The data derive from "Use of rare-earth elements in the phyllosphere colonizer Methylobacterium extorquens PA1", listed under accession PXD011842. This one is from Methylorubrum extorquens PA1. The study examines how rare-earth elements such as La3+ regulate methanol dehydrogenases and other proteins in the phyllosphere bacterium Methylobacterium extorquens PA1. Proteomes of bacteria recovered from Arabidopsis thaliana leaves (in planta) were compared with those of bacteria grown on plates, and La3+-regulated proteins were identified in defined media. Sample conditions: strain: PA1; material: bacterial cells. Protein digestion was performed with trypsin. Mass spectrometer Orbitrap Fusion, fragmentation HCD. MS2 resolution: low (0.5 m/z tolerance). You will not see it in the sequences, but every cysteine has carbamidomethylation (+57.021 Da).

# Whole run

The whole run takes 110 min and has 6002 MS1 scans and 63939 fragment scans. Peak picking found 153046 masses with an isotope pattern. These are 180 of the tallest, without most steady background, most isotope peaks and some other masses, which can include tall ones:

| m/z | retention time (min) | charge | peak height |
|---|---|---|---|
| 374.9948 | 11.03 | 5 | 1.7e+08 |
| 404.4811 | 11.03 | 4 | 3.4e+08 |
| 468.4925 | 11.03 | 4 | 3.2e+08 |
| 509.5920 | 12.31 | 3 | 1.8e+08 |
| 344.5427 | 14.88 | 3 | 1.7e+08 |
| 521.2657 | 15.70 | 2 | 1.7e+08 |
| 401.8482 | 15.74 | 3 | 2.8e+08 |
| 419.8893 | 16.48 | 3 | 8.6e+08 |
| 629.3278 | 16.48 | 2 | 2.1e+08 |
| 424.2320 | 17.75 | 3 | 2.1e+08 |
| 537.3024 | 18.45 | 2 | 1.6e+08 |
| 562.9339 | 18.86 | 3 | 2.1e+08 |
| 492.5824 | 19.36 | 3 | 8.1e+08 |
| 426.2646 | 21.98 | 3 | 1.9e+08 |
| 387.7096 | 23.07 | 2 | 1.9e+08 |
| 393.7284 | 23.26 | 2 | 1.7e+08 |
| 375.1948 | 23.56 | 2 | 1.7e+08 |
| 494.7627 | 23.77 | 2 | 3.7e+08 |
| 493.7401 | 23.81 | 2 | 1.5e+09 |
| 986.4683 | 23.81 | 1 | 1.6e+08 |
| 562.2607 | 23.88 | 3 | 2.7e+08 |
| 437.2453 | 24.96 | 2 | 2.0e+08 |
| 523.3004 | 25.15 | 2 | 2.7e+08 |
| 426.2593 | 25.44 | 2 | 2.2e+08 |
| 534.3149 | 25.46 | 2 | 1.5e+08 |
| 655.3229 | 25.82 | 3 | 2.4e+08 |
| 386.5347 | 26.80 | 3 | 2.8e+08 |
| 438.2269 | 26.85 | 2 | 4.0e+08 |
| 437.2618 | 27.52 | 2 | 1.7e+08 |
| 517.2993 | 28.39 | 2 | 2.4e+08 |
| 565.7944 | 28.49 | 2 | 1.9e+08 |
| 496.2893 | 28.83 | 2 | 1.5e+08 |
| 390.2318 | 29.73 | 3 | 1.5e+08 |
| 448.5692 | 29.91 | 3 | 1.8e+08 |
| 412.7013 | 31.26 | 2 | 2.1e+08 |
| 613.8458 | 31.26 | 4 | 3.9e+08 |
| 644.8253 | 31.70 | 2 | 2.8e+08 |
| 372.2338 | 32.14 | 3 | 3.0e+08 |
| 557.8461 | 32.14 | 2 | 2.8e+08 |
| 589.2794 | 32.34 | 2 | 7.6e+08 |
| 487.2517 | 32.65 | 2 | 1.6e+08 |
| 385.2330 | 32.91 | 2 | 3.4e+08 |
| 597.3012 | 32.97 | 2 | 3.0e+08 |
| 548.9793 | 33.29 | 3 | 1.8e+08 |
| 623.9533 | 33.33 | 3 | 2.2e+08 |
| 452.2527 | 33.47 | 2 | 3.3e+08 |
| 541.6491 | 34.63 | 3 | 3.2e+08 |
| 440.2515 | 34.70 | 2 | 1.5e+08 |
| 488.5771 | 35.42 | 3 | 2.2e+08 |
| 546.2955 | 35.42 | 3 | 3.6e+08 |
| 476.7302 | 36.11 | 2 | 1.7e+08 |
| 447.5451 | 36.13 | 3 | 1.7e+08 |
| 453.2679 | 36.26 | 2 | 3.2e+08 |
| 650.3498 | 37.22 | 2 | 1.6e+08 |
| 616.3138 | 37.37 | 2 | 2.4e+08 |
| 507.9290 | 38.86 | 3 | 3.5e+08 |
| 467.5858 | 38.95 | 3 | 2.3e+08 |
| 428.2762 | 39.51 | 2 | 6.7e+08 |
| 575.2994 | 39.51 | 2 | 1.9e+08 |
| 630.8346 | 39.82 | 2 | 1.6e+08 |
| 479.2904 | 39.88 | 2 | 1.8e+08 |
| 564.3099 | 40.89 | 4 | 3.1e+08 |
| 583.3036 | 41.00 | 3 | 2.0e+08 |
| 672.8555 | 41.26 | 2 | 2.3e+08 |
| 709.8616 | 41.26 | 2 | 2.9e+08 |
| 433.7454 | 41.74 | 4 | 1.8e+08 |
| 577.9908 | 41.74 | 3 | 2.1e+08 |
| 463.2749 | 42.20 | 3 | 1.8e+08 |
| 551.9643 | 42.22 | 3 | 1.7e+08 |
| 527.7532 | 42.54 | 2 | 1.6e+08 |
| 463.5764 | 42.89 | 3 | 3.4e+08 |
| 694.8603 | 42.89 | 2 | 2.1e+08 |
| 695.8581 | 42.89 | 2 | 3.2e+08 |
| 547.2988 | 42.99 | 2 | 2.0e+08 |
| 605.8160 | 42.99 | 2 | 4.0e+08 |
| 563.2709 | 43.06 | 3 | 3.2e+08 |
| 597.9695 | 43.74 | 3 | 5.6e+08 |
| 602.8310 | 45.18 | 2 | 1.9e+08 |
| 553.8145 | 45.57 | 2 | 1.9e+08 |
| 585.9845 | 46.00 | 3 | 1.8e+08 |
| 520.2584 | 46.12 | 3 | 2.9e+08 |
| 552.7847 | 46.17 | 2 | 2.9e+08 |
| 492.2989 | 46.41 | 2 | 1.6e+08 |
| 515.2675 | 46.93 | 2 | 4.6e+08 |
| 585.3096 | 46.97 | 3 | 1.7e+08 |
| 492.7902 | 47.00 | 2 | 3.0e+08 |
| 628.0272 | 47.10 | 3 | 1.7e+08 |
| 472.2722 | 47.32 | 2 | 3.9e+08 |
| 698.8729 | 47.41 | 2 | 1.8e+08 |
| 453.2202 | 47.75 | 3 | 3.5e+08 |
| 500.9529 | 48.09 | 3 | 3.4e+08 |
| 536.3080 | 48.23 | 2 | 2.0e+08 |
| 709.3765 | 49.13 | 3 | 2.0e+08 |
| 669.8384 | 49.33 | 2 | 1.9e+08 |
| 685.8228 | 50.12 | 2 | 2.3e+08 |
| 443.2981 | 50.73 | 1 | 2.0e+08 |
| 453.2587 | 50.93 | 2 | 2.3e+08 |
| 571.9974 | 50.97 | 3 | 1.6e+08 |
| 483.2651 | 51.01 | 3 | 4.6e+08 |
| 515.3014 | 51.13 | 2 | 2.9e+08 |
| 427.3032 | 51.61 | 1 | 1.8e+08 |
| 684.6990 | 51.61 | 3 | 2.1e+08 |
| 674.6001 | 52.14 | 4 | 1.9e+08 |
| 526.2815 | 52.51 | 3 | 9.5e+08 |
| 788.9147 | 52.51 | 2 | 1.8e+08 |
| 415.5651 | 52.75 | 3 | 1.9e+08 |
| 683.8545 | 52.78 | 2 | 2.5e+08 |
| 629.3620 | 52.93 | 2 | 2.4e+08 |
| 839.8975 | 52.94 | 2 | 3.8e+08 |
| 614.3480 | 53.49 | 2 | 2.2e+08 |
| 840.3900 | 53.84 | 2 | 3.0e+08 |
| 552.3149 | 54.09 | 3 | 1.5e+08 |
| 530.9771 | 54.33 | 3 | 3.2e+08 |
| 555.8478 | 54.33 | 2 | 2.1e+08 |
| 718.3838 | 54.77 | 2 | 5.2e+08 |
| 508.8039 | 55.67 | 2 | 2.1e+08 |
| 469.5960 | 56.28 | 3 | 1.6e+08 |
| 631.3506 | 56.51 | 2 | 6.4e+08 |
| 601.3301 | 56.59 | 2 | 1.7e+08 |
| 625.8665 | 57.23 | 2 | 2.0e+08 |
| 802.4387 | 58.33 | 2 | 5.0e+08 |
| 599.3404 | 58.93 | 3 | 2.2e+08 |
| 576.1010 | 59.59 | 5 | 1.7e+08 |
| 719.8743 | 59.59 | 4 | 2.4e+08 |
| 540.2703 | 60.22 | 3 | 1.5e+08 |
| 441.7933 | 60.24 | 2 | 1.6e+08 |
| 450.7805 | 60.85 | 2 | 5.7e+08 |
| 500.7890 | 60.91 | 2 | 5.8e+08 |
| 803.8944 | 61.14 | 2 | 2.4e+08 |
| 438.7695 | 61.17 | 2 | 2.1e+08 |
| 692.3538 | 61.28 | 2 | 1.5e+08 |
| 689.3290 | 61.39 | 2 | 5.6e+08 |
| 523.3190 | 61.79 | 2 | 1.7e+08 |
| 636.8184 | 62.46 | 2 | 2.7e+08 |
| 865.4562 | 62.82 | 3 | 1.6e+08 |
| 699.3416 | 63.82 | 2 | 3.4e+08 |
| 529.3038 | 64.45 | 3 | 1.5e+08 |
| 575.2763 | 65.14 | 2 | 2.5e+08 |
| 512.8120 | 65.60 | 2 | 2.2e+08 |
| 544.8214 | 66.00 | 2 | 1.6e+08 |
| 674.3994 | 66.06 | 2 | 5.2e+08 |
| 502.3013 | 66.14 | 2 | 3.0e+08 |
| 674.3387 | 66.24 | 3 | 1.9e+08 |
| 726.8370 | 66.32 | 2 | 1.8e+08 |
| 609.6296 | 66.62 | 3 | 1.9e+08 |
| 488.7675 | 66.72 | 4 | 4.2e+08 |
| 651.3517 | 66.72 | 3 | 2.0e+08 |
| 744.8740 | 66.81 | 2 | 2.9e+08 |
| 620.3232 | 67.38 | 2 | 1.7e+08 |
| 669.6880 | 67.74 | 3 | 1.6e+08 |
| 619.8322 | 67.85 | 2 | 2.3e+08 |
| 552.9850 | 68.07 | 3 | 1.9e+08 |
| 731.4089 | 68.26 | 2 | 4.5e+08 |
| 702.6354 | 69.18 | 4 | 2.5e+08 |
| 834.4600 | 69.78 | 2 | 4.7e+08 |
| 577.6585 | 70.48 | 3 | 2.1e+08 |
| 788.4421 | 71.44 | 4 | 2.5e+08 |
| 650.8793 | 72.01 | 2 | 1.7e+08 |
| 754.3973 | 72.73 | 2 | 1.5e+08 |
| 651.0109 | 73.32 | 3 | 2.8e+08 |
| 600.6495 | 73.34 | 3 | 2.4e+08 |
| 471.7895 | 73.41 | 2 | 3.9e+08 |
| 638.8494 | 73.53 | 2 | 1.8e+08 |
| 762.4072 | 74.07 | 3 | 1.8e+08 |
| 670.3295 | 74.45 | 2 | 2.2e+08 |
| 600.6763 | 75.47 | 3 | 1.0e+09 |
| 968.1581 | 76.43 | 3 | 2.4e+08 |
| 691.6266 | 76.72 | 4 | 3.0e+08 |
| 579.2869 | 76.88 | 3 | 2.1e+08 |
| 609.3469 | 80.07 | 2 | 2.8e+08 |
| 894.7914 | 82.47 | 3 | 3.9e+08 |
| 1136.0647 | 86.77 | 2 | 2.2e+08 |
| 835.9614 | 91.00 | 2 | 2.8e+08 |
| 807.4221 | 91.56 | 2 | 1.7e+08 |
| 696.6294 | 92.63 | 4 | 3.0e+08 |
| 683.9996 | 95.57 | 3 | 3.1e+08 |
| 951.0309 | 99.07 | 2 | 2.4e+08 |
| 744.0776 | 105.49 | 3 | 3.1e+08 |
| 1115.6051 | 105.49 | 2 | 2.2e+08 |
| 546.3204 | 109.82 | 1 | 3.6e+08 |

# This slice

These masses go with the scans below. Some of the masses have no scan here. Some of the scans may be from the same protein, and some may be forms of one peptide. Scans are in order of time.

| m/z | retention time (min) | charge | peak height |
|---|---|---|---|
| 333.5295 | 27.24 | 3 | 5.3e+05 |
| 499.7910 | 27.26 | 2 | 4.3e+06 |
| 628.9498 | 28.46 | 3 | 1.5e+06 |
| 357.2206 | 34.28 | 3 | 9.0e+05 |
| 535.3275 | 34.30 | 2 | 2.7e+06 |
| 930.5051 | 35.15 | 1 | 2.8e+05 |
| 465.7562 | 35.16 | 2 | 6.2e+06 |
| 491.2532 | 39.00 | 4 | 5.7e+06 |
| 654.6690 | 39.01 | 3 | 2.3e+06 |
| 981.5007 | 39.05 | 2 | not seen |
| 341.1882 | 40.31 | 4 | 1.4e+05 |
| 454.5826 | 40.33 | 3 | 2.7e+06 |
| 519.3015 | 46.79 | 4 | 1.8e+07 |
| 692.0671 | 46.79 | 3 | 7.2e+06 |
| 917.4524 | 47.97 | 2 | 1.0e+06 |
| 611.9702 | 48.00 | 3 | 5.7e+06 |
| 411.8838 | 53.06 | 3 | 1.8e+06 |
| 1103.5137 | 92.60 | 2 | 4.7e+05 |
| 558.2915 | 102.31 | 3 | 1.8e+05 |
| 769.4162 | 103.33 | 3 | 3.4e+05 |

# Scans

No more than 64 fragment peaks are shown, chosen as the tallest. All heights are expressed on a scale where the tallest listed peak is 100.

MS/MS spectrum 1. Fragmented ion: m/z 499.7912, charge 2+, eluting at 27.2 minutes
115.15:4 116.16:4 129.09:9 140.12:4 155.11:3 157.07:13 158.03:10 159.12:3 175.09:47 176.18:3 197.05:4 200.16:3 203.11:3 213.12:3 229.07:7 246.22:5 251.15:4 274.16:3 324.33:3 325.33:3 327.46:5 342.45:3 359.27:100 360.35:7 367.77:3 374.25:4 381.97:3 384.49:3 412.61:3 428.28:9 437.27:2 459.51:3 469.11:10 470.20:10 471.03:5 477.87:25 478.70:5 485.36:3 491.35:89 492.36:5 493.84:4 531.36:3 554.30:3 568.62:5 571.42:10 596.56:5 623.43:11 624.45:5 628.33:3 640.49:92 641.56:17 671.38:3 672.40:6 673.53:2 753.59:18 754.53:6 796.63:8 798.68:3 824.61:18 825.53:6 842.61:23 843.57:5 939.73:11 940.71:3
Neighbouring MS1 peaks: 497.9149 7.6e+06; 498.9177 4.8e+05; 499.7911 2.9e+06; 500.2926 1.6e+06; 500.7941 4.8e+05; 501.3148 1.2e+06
Fragment ions: {"y3": 359.27, "b6": 640.49, "y1": 175.09, "y8": 842.61, "b7": 753.59, "b8": 824.61, "b6 13C": 641.56, "y1-18": 157.07, "b6-17": 623.43, "y5": 571.42, "a1": 129.09, "b4": 428.28, "y3 13C": 360.35, "b7 13C": 754.53, "y6": 672.40, "y8 13C": 843.57, "b3": 327.46, "b6-17 13C": 624.45, "y2": 246.22, "b2-17": 197.05, "y5-17": 554.30, "y6 13C": 673.53}
What it could be:
1) RGITPDLAR [0.99]
Protein: NAD-dependent malic enzyme (dme, A0A1S1P810, Methylorubrum extorquens)

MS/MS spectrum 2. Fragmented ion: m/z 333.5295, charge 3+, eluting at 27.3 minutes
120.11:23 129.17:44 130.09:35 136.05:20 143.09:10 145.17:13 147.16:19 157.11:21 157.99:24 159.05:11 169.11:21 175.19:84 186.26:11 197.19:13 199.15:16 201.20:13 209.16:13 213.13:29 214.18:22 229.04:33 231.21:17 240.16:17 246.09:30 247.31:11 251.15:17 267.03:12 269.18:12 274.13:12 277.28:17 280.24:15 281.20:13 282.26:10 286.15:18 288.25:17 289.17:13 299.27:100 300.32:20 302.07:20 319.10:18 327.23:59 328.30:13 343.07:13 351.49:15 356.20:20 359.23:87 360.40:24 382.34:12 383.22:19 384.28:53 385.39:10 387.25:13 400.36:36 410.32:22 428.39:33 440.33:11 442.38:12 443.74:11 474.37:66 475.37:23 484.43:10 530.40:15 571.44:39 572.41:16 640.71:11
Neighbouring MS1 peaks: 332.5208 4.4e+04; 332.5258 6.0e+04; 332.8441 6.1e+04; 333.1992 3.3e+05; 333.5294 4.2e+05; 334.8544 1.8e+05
Same neutral mass as scan 1, in a different charge state and at about the same time. Recurring here: that scan's b3, b4, y1, y2, y3 and y5.
Fragment ions: {"a3": 299.27, "y3": 359.23, "y1": 175.19, "y4": 474.37, "b3": 327.23, "a1": 129.17, "y5": 571.44, "b4": 428.39, "y2": 246.09, "y3 13C": 360.40, "y4 13C": 475.37, "y5^2": 286.15, "y5 13C": 572.41, "a2": 186.26}
What it could be:
1) RGITPDLAR [0.99]
Protein: NAD-dependent malic enzyme (dme, A0A1S1P810, Methylorubrum extorquens)

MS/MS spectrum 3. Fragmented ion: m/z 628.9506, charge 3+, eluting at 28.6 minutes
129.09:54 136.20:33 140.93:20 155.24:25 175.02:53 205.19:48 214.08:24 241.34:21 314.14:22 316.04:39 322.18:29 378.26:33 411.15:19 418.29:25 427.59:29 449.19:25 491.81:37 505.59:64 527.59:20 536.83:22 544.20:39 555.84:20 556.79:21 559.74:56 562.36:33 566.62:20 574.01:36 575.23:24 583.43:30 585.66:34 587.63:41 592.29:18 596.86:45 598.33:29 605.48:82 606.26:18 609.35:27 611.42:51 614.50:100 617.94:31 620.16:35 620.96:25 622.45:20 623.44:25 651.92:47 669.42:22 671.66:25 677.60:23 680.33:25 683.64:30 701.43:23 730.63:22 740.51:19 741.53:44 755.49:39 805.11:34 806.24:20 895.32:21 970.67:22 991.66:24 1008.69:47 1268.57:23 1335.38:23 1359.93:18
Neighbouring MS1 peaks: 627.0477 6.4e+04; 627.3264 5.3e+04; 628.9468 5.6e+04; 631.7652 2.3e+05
Fragment ions: nothing assigned
What it could be: no peptide assigned

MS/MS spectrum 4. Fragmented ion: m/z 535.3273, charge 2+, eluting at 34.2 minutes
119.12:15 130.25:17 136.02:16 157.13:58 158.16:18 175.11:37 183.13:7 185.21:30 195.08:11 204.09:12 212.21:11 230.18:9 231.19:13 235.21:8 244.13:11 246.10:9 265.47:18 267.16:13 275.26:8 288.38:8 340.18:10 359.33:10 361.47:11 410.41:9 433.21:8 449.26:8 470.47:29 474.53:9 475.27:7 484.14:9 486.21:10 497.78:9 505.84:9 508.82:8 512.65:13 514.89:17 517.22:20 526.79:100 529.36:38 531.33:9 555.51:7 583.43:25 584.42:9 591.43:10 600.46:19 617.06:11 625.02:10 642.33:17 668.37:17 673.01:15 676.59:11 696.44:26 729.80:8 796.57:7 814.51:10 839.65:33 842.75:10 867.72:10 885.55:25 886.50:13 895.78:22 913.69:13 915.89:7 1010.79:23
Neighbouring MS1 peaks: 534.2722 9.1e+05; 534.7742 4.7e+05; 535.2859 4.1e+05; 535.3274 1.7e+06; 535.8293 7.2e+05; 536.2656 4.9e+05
Fragment ions: {"prec-18^2": 526.79, "y1-18": 157.13, "y1": 175.11, "b4": 470.47, "b6": 696.44, "b5": 583.43, "y5": 600.46, "y8": 913.69, "y7": 842.75, "b5 13C": 584.42, "y2": 246.10, "a7": 796.57, "a5": 555.51}
What it could be:
1) RALELIQAR [0.99]
Protein: NAD-dependent malic enzyme (dme, A0A1S1P810, Methylorubrum extorquens)

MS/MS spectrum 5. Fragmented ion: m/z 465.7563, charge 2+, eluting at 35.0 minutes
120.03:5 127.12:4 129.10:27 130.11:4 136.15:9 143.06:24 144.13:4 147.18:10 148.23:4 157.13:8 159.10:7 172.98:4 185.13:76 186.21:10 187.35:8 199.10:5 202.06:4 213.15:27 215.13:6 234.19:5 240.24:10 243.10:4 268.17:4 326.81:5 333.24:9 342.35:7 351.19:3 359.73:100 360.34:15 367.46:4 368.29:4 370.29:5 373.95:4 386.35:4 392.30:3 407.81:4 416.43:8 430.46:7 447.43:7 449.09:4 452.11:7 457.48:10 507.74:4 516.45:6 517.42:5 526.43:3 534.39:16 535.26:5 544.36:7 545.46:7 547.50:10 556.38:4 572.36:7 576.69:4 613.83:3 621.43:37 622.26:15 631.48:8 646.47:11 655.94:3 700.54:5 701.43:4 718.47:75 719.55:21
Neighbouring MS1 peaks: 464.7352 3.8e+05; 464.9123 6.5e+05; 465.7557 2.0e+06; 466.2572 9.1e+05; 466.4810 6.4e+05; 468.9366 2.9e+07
Fragment ions: {"y6^2": 359.73, "a2": 185.13, "y6": 718.47, "y5": 621.43, "y1-18": 129.10, "b2": 213.15, "y6 13C": 719.55, "y4": 534.39, "y5 13C": 622.26, "y1": 147.18, "y2": 333.24, "imm W": 159.10, "y3": 447.43, "y4 13C": 535.26}
What it could be:
1) VLPSSNWK [0.99]
Protein: NAD-dependent malic enzyme (dme, A0A1S1P810, Methylorubrum extorquens)

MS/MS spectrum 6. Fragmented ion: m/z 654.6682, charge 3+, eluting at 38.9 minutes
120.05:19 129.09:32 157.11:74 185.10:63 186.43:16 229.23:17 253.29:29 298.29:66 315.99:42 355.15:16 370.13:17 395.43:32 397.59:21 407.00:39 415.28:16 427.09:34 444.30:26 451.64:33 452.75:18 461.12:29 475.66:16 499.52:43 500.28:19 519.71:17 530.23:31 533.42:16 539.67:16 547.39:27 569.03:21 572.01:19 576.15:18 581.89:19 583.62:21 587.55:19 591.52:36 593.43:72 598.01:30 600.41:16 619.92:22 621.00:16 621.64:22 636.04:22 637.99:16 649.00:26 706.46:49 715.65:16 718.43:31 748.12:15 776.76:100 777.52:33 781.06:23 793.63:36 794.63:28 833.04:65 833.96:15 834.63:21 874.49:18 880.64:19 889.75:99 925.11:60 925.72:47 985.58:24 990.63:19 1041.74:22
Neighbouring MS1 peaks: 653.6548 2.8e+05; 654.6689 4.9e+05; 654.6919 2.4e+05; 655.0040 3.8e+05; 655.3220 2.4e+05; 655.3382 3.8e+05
Fragment ions: {"y15^2": 776.76, "y17^2": 889.75, "a2": 157.11, "y17^3": 593.43, "b3": 298.29, "y16^2": 833.04, "b2": 185.10, "y18^2": 925.11, "y7": 706.46, "y6": 591.52, "y8": 793.63, "y1-18": 129.09, "prec-18^3": 649.00, "b12-18^2": 619.92, "b10": 1041.74, "imm F": 120.05, "y4-18": 415.28}
What it could be:
1) IALLSHSDFGQSDSASAKK [0.99]
Protein: NAD-dependent malic enzyme (dme, A0A1S1P810, Methylorubrum extorquens)

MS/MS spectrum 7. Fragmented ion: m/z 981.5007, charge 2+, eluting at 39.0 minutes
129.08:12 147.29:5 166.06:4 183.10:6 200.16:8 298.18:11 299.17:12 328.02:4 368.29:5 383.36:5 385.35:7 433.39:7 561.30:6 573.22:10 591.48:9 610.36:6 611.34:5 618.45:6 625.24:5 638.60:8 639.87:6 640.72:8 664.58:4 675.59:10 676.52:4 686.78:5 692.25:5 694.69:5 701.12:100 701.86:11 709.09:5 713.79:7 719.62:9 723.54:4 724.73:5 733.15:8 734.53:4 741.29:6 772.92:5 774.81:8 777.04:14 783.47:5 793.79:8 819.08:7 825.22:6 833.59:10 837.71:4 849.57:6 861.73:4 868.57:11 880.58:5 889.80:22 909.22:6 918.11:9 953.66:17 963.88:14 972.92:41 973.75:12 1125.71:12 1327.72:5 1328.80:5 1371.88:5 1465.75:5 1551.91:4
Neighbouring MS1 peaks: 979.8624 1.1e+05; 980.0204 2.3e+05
The same neutral mass as scan 6, at another charge and at about the same time. The peaks in common include scan 6's b3, y6, y8 and y17^2.
Fragment ions: {"prec-18^2": 972.92, "y17^2": 889.80, "y1-18": 129.08, "y11": 1125.71, "b3": 298.18, "y6": 591.48, "y14^2": 733.15, "y8": 793.79, "y4": 433.39, "b13": 1371.88, "y1": 147.29, "a7": 694.69, "y13": 1327.72, "a4": 383.36, "y13^2": 664.58, "b8": 837.71, "y15": 1551.91}
What it could be:
1) IALLSHSDFGQSDSASAKK [0.99]
Protein: NAD-dependent malic enzyme (dme, A0A1S1P810, Methylorubrum extorquens)

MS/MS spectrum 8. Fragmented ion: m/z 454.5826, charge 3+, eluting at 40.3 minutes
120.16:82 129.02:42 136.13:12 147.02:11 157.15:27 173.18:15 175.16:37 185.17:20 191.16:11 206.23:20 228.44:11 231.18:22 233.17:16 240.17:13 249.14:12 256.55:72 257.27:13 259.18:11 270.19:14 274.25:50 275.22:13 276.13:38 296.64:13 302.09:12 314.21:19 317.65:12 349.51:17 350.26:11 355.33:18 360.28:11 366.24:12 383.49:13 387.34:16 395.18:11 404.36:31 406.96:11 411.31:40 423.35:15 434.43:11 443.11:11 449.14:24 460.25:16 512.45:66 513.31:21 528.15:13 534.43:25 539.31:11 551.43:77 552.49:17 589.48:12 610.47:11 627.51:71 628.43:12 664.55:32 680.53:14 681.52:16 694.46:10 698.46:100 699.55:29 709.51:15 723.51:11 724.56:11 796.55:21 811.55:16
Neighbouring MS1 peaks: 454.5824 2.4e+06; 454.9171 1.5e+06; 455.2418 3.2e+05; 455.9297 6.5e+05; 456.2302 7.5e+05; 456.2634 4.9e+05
Fragment ions: {"y6": 698.46, "imm F": 120.16, "b5": 551.43, "y5": 627.51, "y4": 512.45, "y2": 274.25, "y3": 411.31, "b5^2": 276.13, "y1": 175.16, "b6": 664.55, "b4": 404.36, "y6 13C": 699.55, "b5-17": 534.43, "y4 13C": 513.31, "b5 13C": 552.49, "y7": 811.55, "y5 13C": 628.43}
What it could be:
1) KGAFFLADTHVR [0.99]
Protein: NAD-dependent malic enzyme (dme, A0A1S1P810, Methylorubrum extorquens)

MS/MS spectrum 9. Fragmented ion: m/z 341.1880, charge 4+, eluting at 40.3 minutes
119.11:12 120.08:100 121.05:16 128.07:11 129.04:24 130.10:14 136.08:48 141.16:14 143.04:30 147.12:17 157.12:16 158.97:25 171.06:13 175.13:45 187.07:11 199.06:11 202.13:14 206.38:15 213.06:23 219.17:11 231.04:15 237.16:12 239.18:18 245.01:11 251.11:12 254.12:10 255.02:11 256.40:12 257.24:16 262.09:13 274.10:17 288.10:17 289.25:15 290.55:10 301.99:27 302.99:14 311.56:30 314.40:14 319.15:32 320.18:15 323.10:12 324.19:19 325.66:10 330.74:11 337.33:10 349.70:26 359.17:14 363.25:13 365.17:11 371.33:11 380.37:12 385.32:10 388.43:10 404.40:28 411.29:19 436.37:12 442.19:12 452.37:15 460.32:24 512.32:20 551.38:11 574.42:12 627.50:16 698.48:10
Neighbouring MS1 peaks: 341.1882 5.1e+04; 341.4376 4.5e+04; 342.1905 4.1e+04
Same neutral mass as scan 8, at another charge and at about the same time. The peaks in common include scan 8's b5, y1, y3, y4 and y6.
Fragment ions: {"imm F": 120.08, "y1": 175.13, "y6^2": 349.70, "y4": 512.32, "y3": 411.29, "b3-18": 239.18, "y1-18": 157.12, "b3": 257.24, "b5": 551.38, "y6": 698.48}
What it could be:
1) KGAFFLADTHVR [0.99]
Protein: NAD-dependent malic enzyme (dme, A0A1S1P810, Methylorubrum extorquens)

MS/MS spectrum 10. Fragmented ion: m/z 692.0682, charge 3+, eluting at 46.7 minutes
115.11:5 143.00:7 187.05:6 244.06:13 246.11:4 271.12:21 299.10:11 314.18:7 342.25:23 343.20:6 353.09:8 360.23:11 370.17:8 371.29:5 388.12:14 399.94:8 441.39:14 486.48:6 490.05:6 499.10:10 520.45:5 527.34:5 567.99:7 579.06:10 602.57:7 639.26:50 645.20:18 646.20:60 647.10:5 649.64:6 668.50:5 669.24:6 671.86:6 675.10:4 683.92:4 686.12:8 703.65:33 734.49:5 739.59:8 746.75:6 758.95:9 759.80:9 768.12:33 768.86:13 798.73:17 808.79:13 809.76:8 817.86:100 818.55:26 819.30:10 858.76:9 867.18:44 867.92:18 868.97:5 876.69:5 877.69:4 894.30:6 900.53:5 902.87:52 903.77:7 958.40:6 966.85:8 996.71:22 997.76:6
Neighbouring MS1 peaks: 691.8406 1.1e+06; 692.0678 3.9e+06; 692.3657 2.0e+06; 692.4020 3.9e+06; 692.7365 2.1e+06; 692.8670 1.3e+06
Fragment ions: {"y15^2": 817.86, "y12^2": 646.20, "y17^2": 902.87, "y16^2": 867.18, "y14^2": 768.12, "y13^2": 703.65, "b4": 342.25, "b3": 271.12, "b5": 441.39, "y14-18^2": 758.95, "prec-18^3": 686.12, "y18^2": 966.85, "b2": 143.00, "y10^2": 567.99, "a2": 115.11}
What it could be:
1) AAQAVVEDGVARPILVGRPR [0.90]
Protein: NAD-dependent malic enzyme (dme, A0A1S1P810, Methylorubrum extorquens)

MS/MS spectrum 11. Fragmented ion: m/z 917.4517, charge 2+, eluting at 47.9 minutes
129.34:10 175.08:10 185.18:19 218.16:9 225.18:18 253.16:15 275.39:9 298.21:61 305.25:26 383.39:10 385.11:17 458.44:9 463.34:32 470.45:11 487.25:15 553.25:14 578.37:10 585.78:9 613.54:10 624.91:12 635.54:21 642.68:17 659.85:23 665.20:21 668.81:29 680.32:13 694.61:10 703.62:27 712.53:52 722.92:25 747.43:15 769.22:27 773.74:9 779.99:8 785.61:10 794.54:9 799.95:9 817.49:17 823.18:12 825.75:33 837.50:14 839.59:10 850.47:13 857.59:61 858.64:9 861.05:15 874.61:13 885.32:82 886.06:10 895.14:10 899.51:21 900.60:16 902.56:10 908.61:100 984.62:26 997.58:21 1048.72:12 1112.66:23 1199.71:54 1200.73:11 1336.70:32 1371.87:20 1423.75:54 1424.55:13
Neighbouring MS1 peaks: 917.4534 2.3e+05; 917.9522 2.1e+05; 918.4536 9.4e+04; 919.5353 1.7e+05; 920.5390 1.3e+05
Compared with scan 6, the neutral mass is about 128.09 Da lighter. Shared peaks include that scan's b2 and b3. Shifted by that mass, divided by the ion's charge: that scan's y6 to 463.34 (y5 here), y7 to 578.37 (y6 here), y15^2 to 712.53 (y14^2 here), y16^2 to 769.22 (y15^2 here), y17^2 to 825.75 (y16^2 here).
Fragment ions: {"prec-18^2": 908.61, "b3": 298.21, "y14": 1423.75, "y12": 1199.71, "y14^2": 712.53, "y16^2": 825.75, "y5": 463.34, "y13": 1336.70, "y13^2": 668.81, "y15^2": 769.22, "b9": 984.62, "y3": 305.25, "y11": 1112.66, "b6": 635.54, "y10": 997.58, "b13": 1371.87, "b2": 185.18, "y17^2": 861.05, "b8": 837.50, "y14 13C": 1424.55, "y9": 850.47, "a5": 470.45, "y12 13C": 1200.73, "a4": 383.39, "y6": 578.37, "a7": 694.61, "y2": 218.16}
What it could be:
1) IALLSHSDFGQSDSASAK [0.99]
Protein: NAD-dependent malic enzyme (dme, A0A1S1P810, Methylorubrum extorquens)

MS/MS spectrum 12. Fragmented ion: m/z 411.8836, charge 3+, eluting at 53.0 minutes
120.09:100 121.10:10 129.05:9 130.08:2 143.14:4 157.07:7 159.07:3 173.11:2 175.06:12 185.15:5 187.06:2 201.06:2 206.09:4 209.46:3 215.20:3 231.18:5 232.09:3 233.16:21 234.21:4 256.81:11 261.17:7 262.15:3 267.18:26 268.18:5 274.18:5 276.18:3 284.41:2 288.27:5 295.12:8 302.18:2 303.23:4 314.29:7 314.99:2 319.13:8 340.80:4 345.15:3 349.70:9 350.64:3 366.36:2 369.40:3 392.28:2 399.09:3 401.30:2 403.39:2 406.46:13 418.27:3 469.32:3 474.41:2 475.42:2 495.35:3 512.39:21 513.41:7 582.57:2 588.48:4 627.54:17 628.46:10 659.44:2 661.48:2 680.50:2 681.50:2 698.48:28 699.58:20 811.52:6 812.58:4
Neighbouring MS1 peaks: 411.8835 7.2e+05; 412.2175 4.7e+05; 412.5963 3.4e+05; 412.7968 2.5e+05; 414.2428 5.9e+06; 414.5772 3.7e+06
Relative to scan 9, the neutral mass is about 128.09 Da lighter. The peaks in common include that scan's y1, y4, y6 and y6^2. Moved by the same mass: scan 9's b3 to 129.05 (b2 here).
Fragment ions: {"imm F": 120.09, "y6": 698.48, "y4": 512.39, "y5": 627.54, "y7^2": 406.46, "y1": 175.06, "y4^2": 256.81, "b2": 129.05, "y6^2": 349.70, "b6-18^2": 295.12, "y4 13C": 513.41, "y7": 811.52, "y2": 274.18, "b3": 276.18}
What it could be:
1) GAFFLADTHVR [0.99]
Protein: NAD-dependent malic enzyme (dme, A0A1S1P810, Methylorubrum extorquens)

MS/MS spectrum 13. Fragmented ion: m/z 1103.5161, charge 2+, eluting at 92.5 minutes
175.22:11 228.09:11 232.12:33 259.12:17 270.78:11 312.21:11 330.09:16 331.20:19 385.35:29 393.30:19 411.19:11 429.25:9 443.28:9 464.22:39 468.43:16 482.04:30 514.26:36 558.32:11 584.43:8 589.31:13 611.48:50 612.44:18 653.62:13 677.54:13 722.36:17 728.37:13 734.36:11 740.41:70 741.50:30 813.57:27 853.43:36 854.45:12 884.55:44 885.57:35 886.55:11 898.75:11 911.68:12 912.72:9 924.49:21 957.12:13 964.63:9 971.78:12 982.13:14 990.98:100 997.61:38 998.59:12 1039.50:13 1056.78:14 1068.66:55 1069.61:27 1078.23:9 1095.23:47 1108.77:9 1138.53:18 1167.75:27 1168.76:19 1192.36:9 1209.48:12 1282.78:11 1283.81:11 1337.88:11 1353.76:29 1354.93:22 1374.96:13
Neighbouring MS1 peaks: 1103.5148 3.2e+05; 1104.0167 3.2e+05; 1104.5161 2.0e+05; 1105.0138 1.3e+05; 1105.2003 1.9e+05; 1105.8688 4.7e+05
Fragment ions: {"b7": 740.41, "y10": 1068.66, "b6": 611.48, "y8": 884.55, "b5-18": 464.22, "y9": 997.61, "b8": 853.43, "y2": 232.12, "b7 13C": 741.50, "y13": 1353.76, "y11": 1167.75, "y10 13C": 1069.61, "y7": 813.57, "y13 13C": 1354.93, "b9": 924.49, "y3": 331.20, "y11 13C": 1168.76, "b4-18": 393.30, "b6 13C": 612.44, "b11": 1138.53, "b7-18": 722.36, "y4": 468.43, "b10": 1039.50, "y13^2": 677.54, "y9 13C": 998.59, "b8 13C": 854.45, "y12": 1282.78, "y12 13C": 1283.81, "b4": 411.19, "y17^2": 898.75, "y1": 175.22, "y11^2": 584.43}
What it could be:
1) [Gln->pyro-Glu]-QDPSAEEIADVAIACANHVGR [0.99]
Protein: NAD-dependent malic enzyme (dme, A0A1S1P810, Methylorubrum extorquens)

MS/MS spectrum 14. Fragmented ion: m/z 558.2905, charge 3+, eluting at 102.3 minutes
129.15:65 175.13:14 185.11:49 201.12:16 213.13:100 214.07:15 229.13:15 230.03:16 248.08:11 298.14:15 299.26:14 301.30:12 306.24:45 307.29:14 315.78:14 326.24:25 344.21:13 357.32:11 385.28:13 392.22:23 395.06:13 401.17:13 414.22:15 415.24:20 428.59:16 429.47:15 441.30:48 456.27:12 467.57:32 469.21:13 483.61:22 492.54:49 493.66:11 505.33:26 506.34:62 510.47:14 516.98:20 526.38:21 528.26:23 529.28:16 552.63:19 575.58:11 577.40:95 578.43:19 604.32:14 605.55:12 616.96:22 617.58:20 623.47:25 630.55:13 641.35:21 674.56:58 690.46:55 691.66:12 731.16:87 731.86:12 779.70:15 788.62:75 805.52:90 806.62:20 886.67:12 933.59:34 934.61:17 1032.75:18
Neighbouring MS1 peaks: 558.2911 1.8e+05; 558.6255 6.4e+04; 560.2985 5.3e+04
Fragment ions: {"b2": 213.13, "y5": 577.40, "y7": 805.52, "y13^2": 731.16, "y14^2": 788.62, "y4": 506.34, "y12^2": 674.56, "y6": 690.46, "a2": 185.11, "b9^2": 492.54, "b4": 441.30, "y2": 306.24, "y8": 933.59, "y8^2": 467.57, "b3": 326.24, "b5": 528.26, "y11^2": 616.96, "b6": 641.35, "y14^3": 526.38, "y9^2": 516.98, "y7 13C": 806.62, "prec-18^3": 552.63, "y5 13C": 578.43, "y9": 1032.75, "y8 13C": 934.61, "y1": 175.13, "b11-18^2": 575.58}
What it could be:
1) PDLDSIVKDIAAEMR [0.99]
Protein: Glutaminase (glsA, A9W5B4, Methylorubrum extorquens)

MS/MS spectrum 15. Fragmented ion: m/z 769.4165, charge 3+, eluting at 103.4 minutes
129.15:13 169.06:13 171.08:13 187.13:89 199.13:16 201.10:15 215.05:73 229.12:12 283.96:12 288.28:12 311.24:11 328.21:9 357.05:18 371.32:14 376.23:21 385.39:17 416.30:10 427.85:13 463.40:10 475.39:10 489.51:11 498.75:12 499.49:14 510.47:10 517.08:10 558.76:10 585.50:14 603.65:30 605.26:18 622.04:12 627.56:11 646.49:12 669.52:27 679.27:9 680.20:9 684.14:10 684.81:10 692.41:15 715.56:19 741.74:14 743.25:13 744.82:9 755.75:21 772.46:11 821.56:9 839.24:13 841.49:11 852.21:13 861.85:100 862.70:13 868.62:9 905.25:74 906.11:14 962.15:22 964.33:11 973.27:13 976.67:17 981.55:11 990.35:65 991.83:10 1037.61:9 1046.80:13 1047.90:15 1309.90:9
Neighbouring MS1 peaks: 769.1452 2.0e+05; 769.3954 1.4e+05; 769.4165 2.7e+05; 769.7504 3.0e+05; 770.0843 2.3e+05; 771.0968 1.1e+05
Fragment ions: {"y16^2": 861.85, "a2": 187.13, "y17^2": 905.25, "b2": 215.05, "y19^2": 990.35, "y17^3": 603.65, "y14^2": 755.75, "y3": 376.23, "y9": 976.67, "b4": 385.39, "y10": 1047.90, "b6": 585.50, "y20^2": 1046.80, "y4": 475.39, "b3": 328.21, "y12": 1309.90}
What it could be:
1) DVIGLSPDSIDFAGMSLIVTKK [0.99]
Protein: NAD-dependent malic enzyme (dme, A0A1S1P810, Methylorubrum extorquens)

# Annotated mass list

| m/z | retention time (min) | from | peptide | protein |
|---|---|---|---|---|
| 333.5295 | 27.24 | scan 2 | RGITPDLAR | dme |
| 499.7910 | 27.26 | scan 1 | RGITPDLAR | dme |
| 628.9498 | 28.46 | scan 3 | unknown | - |
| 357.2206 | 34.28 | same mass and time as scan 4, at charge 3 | RALELIQAR | dme |
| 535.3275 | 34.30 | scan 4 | RALELIQAR | dme |
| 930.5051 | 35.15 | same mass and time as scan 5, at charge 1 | VLPSSNWK | dme |
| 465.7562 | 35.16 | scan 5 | VLPSSNWK | dme |
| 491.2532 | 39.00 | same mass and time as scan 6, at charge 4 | IALLSHSDFGQSDSASAKK | dme |
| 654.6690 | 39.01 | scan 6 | IALLSHSDFGQSDSASAKK | dme |
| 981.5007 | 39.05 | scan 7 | IALLSHSDFGQSDSASAKK | dme |
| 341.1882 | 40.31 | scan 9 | KGAFFLADTHVR | dme |
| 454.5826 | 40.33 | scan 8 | KGAFFLADTHVR | dme |
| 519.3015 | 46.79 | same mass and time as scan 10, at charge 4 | AAQAVVEDGVARPILVGRPR | dme |
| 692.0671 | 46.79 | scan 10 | AAQAVVEDGVARPILVGRPR | dme |
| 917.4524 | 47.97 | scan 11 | IALLSHSDFGQSDSASAK | dme |
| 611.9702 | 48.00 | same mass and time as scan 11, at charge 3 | IALLSHSDFGQSDSASAK | dme |
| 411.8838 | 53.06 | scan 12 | GAFFLADTHVR | dme |
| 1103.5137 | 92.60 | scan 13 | [Gln->pyro-Glu]-QDPSAEEIADVAIACANHVGR | dme |
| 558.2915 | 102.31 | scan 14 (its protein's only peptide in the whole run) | PDLDSIVKDIAAEMR | glsA (rests on one peptide) |
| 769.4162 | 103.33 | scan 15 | DVIGLSPDSIDFAGMSLIVTKK | dme |

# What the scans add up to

- Scans 1, 2, 4, 5, 6, 7, 8, 9, 10, 11, 12, 13 and 15: 10 peptides of NAD-dependent malic enzyme (dme, A0A1S1P810, Methylorubrum extorquens). These scans cover residues 461-480, 524-532, 572-625, 632-650, 653-661 and 685-692 of its 777 residues.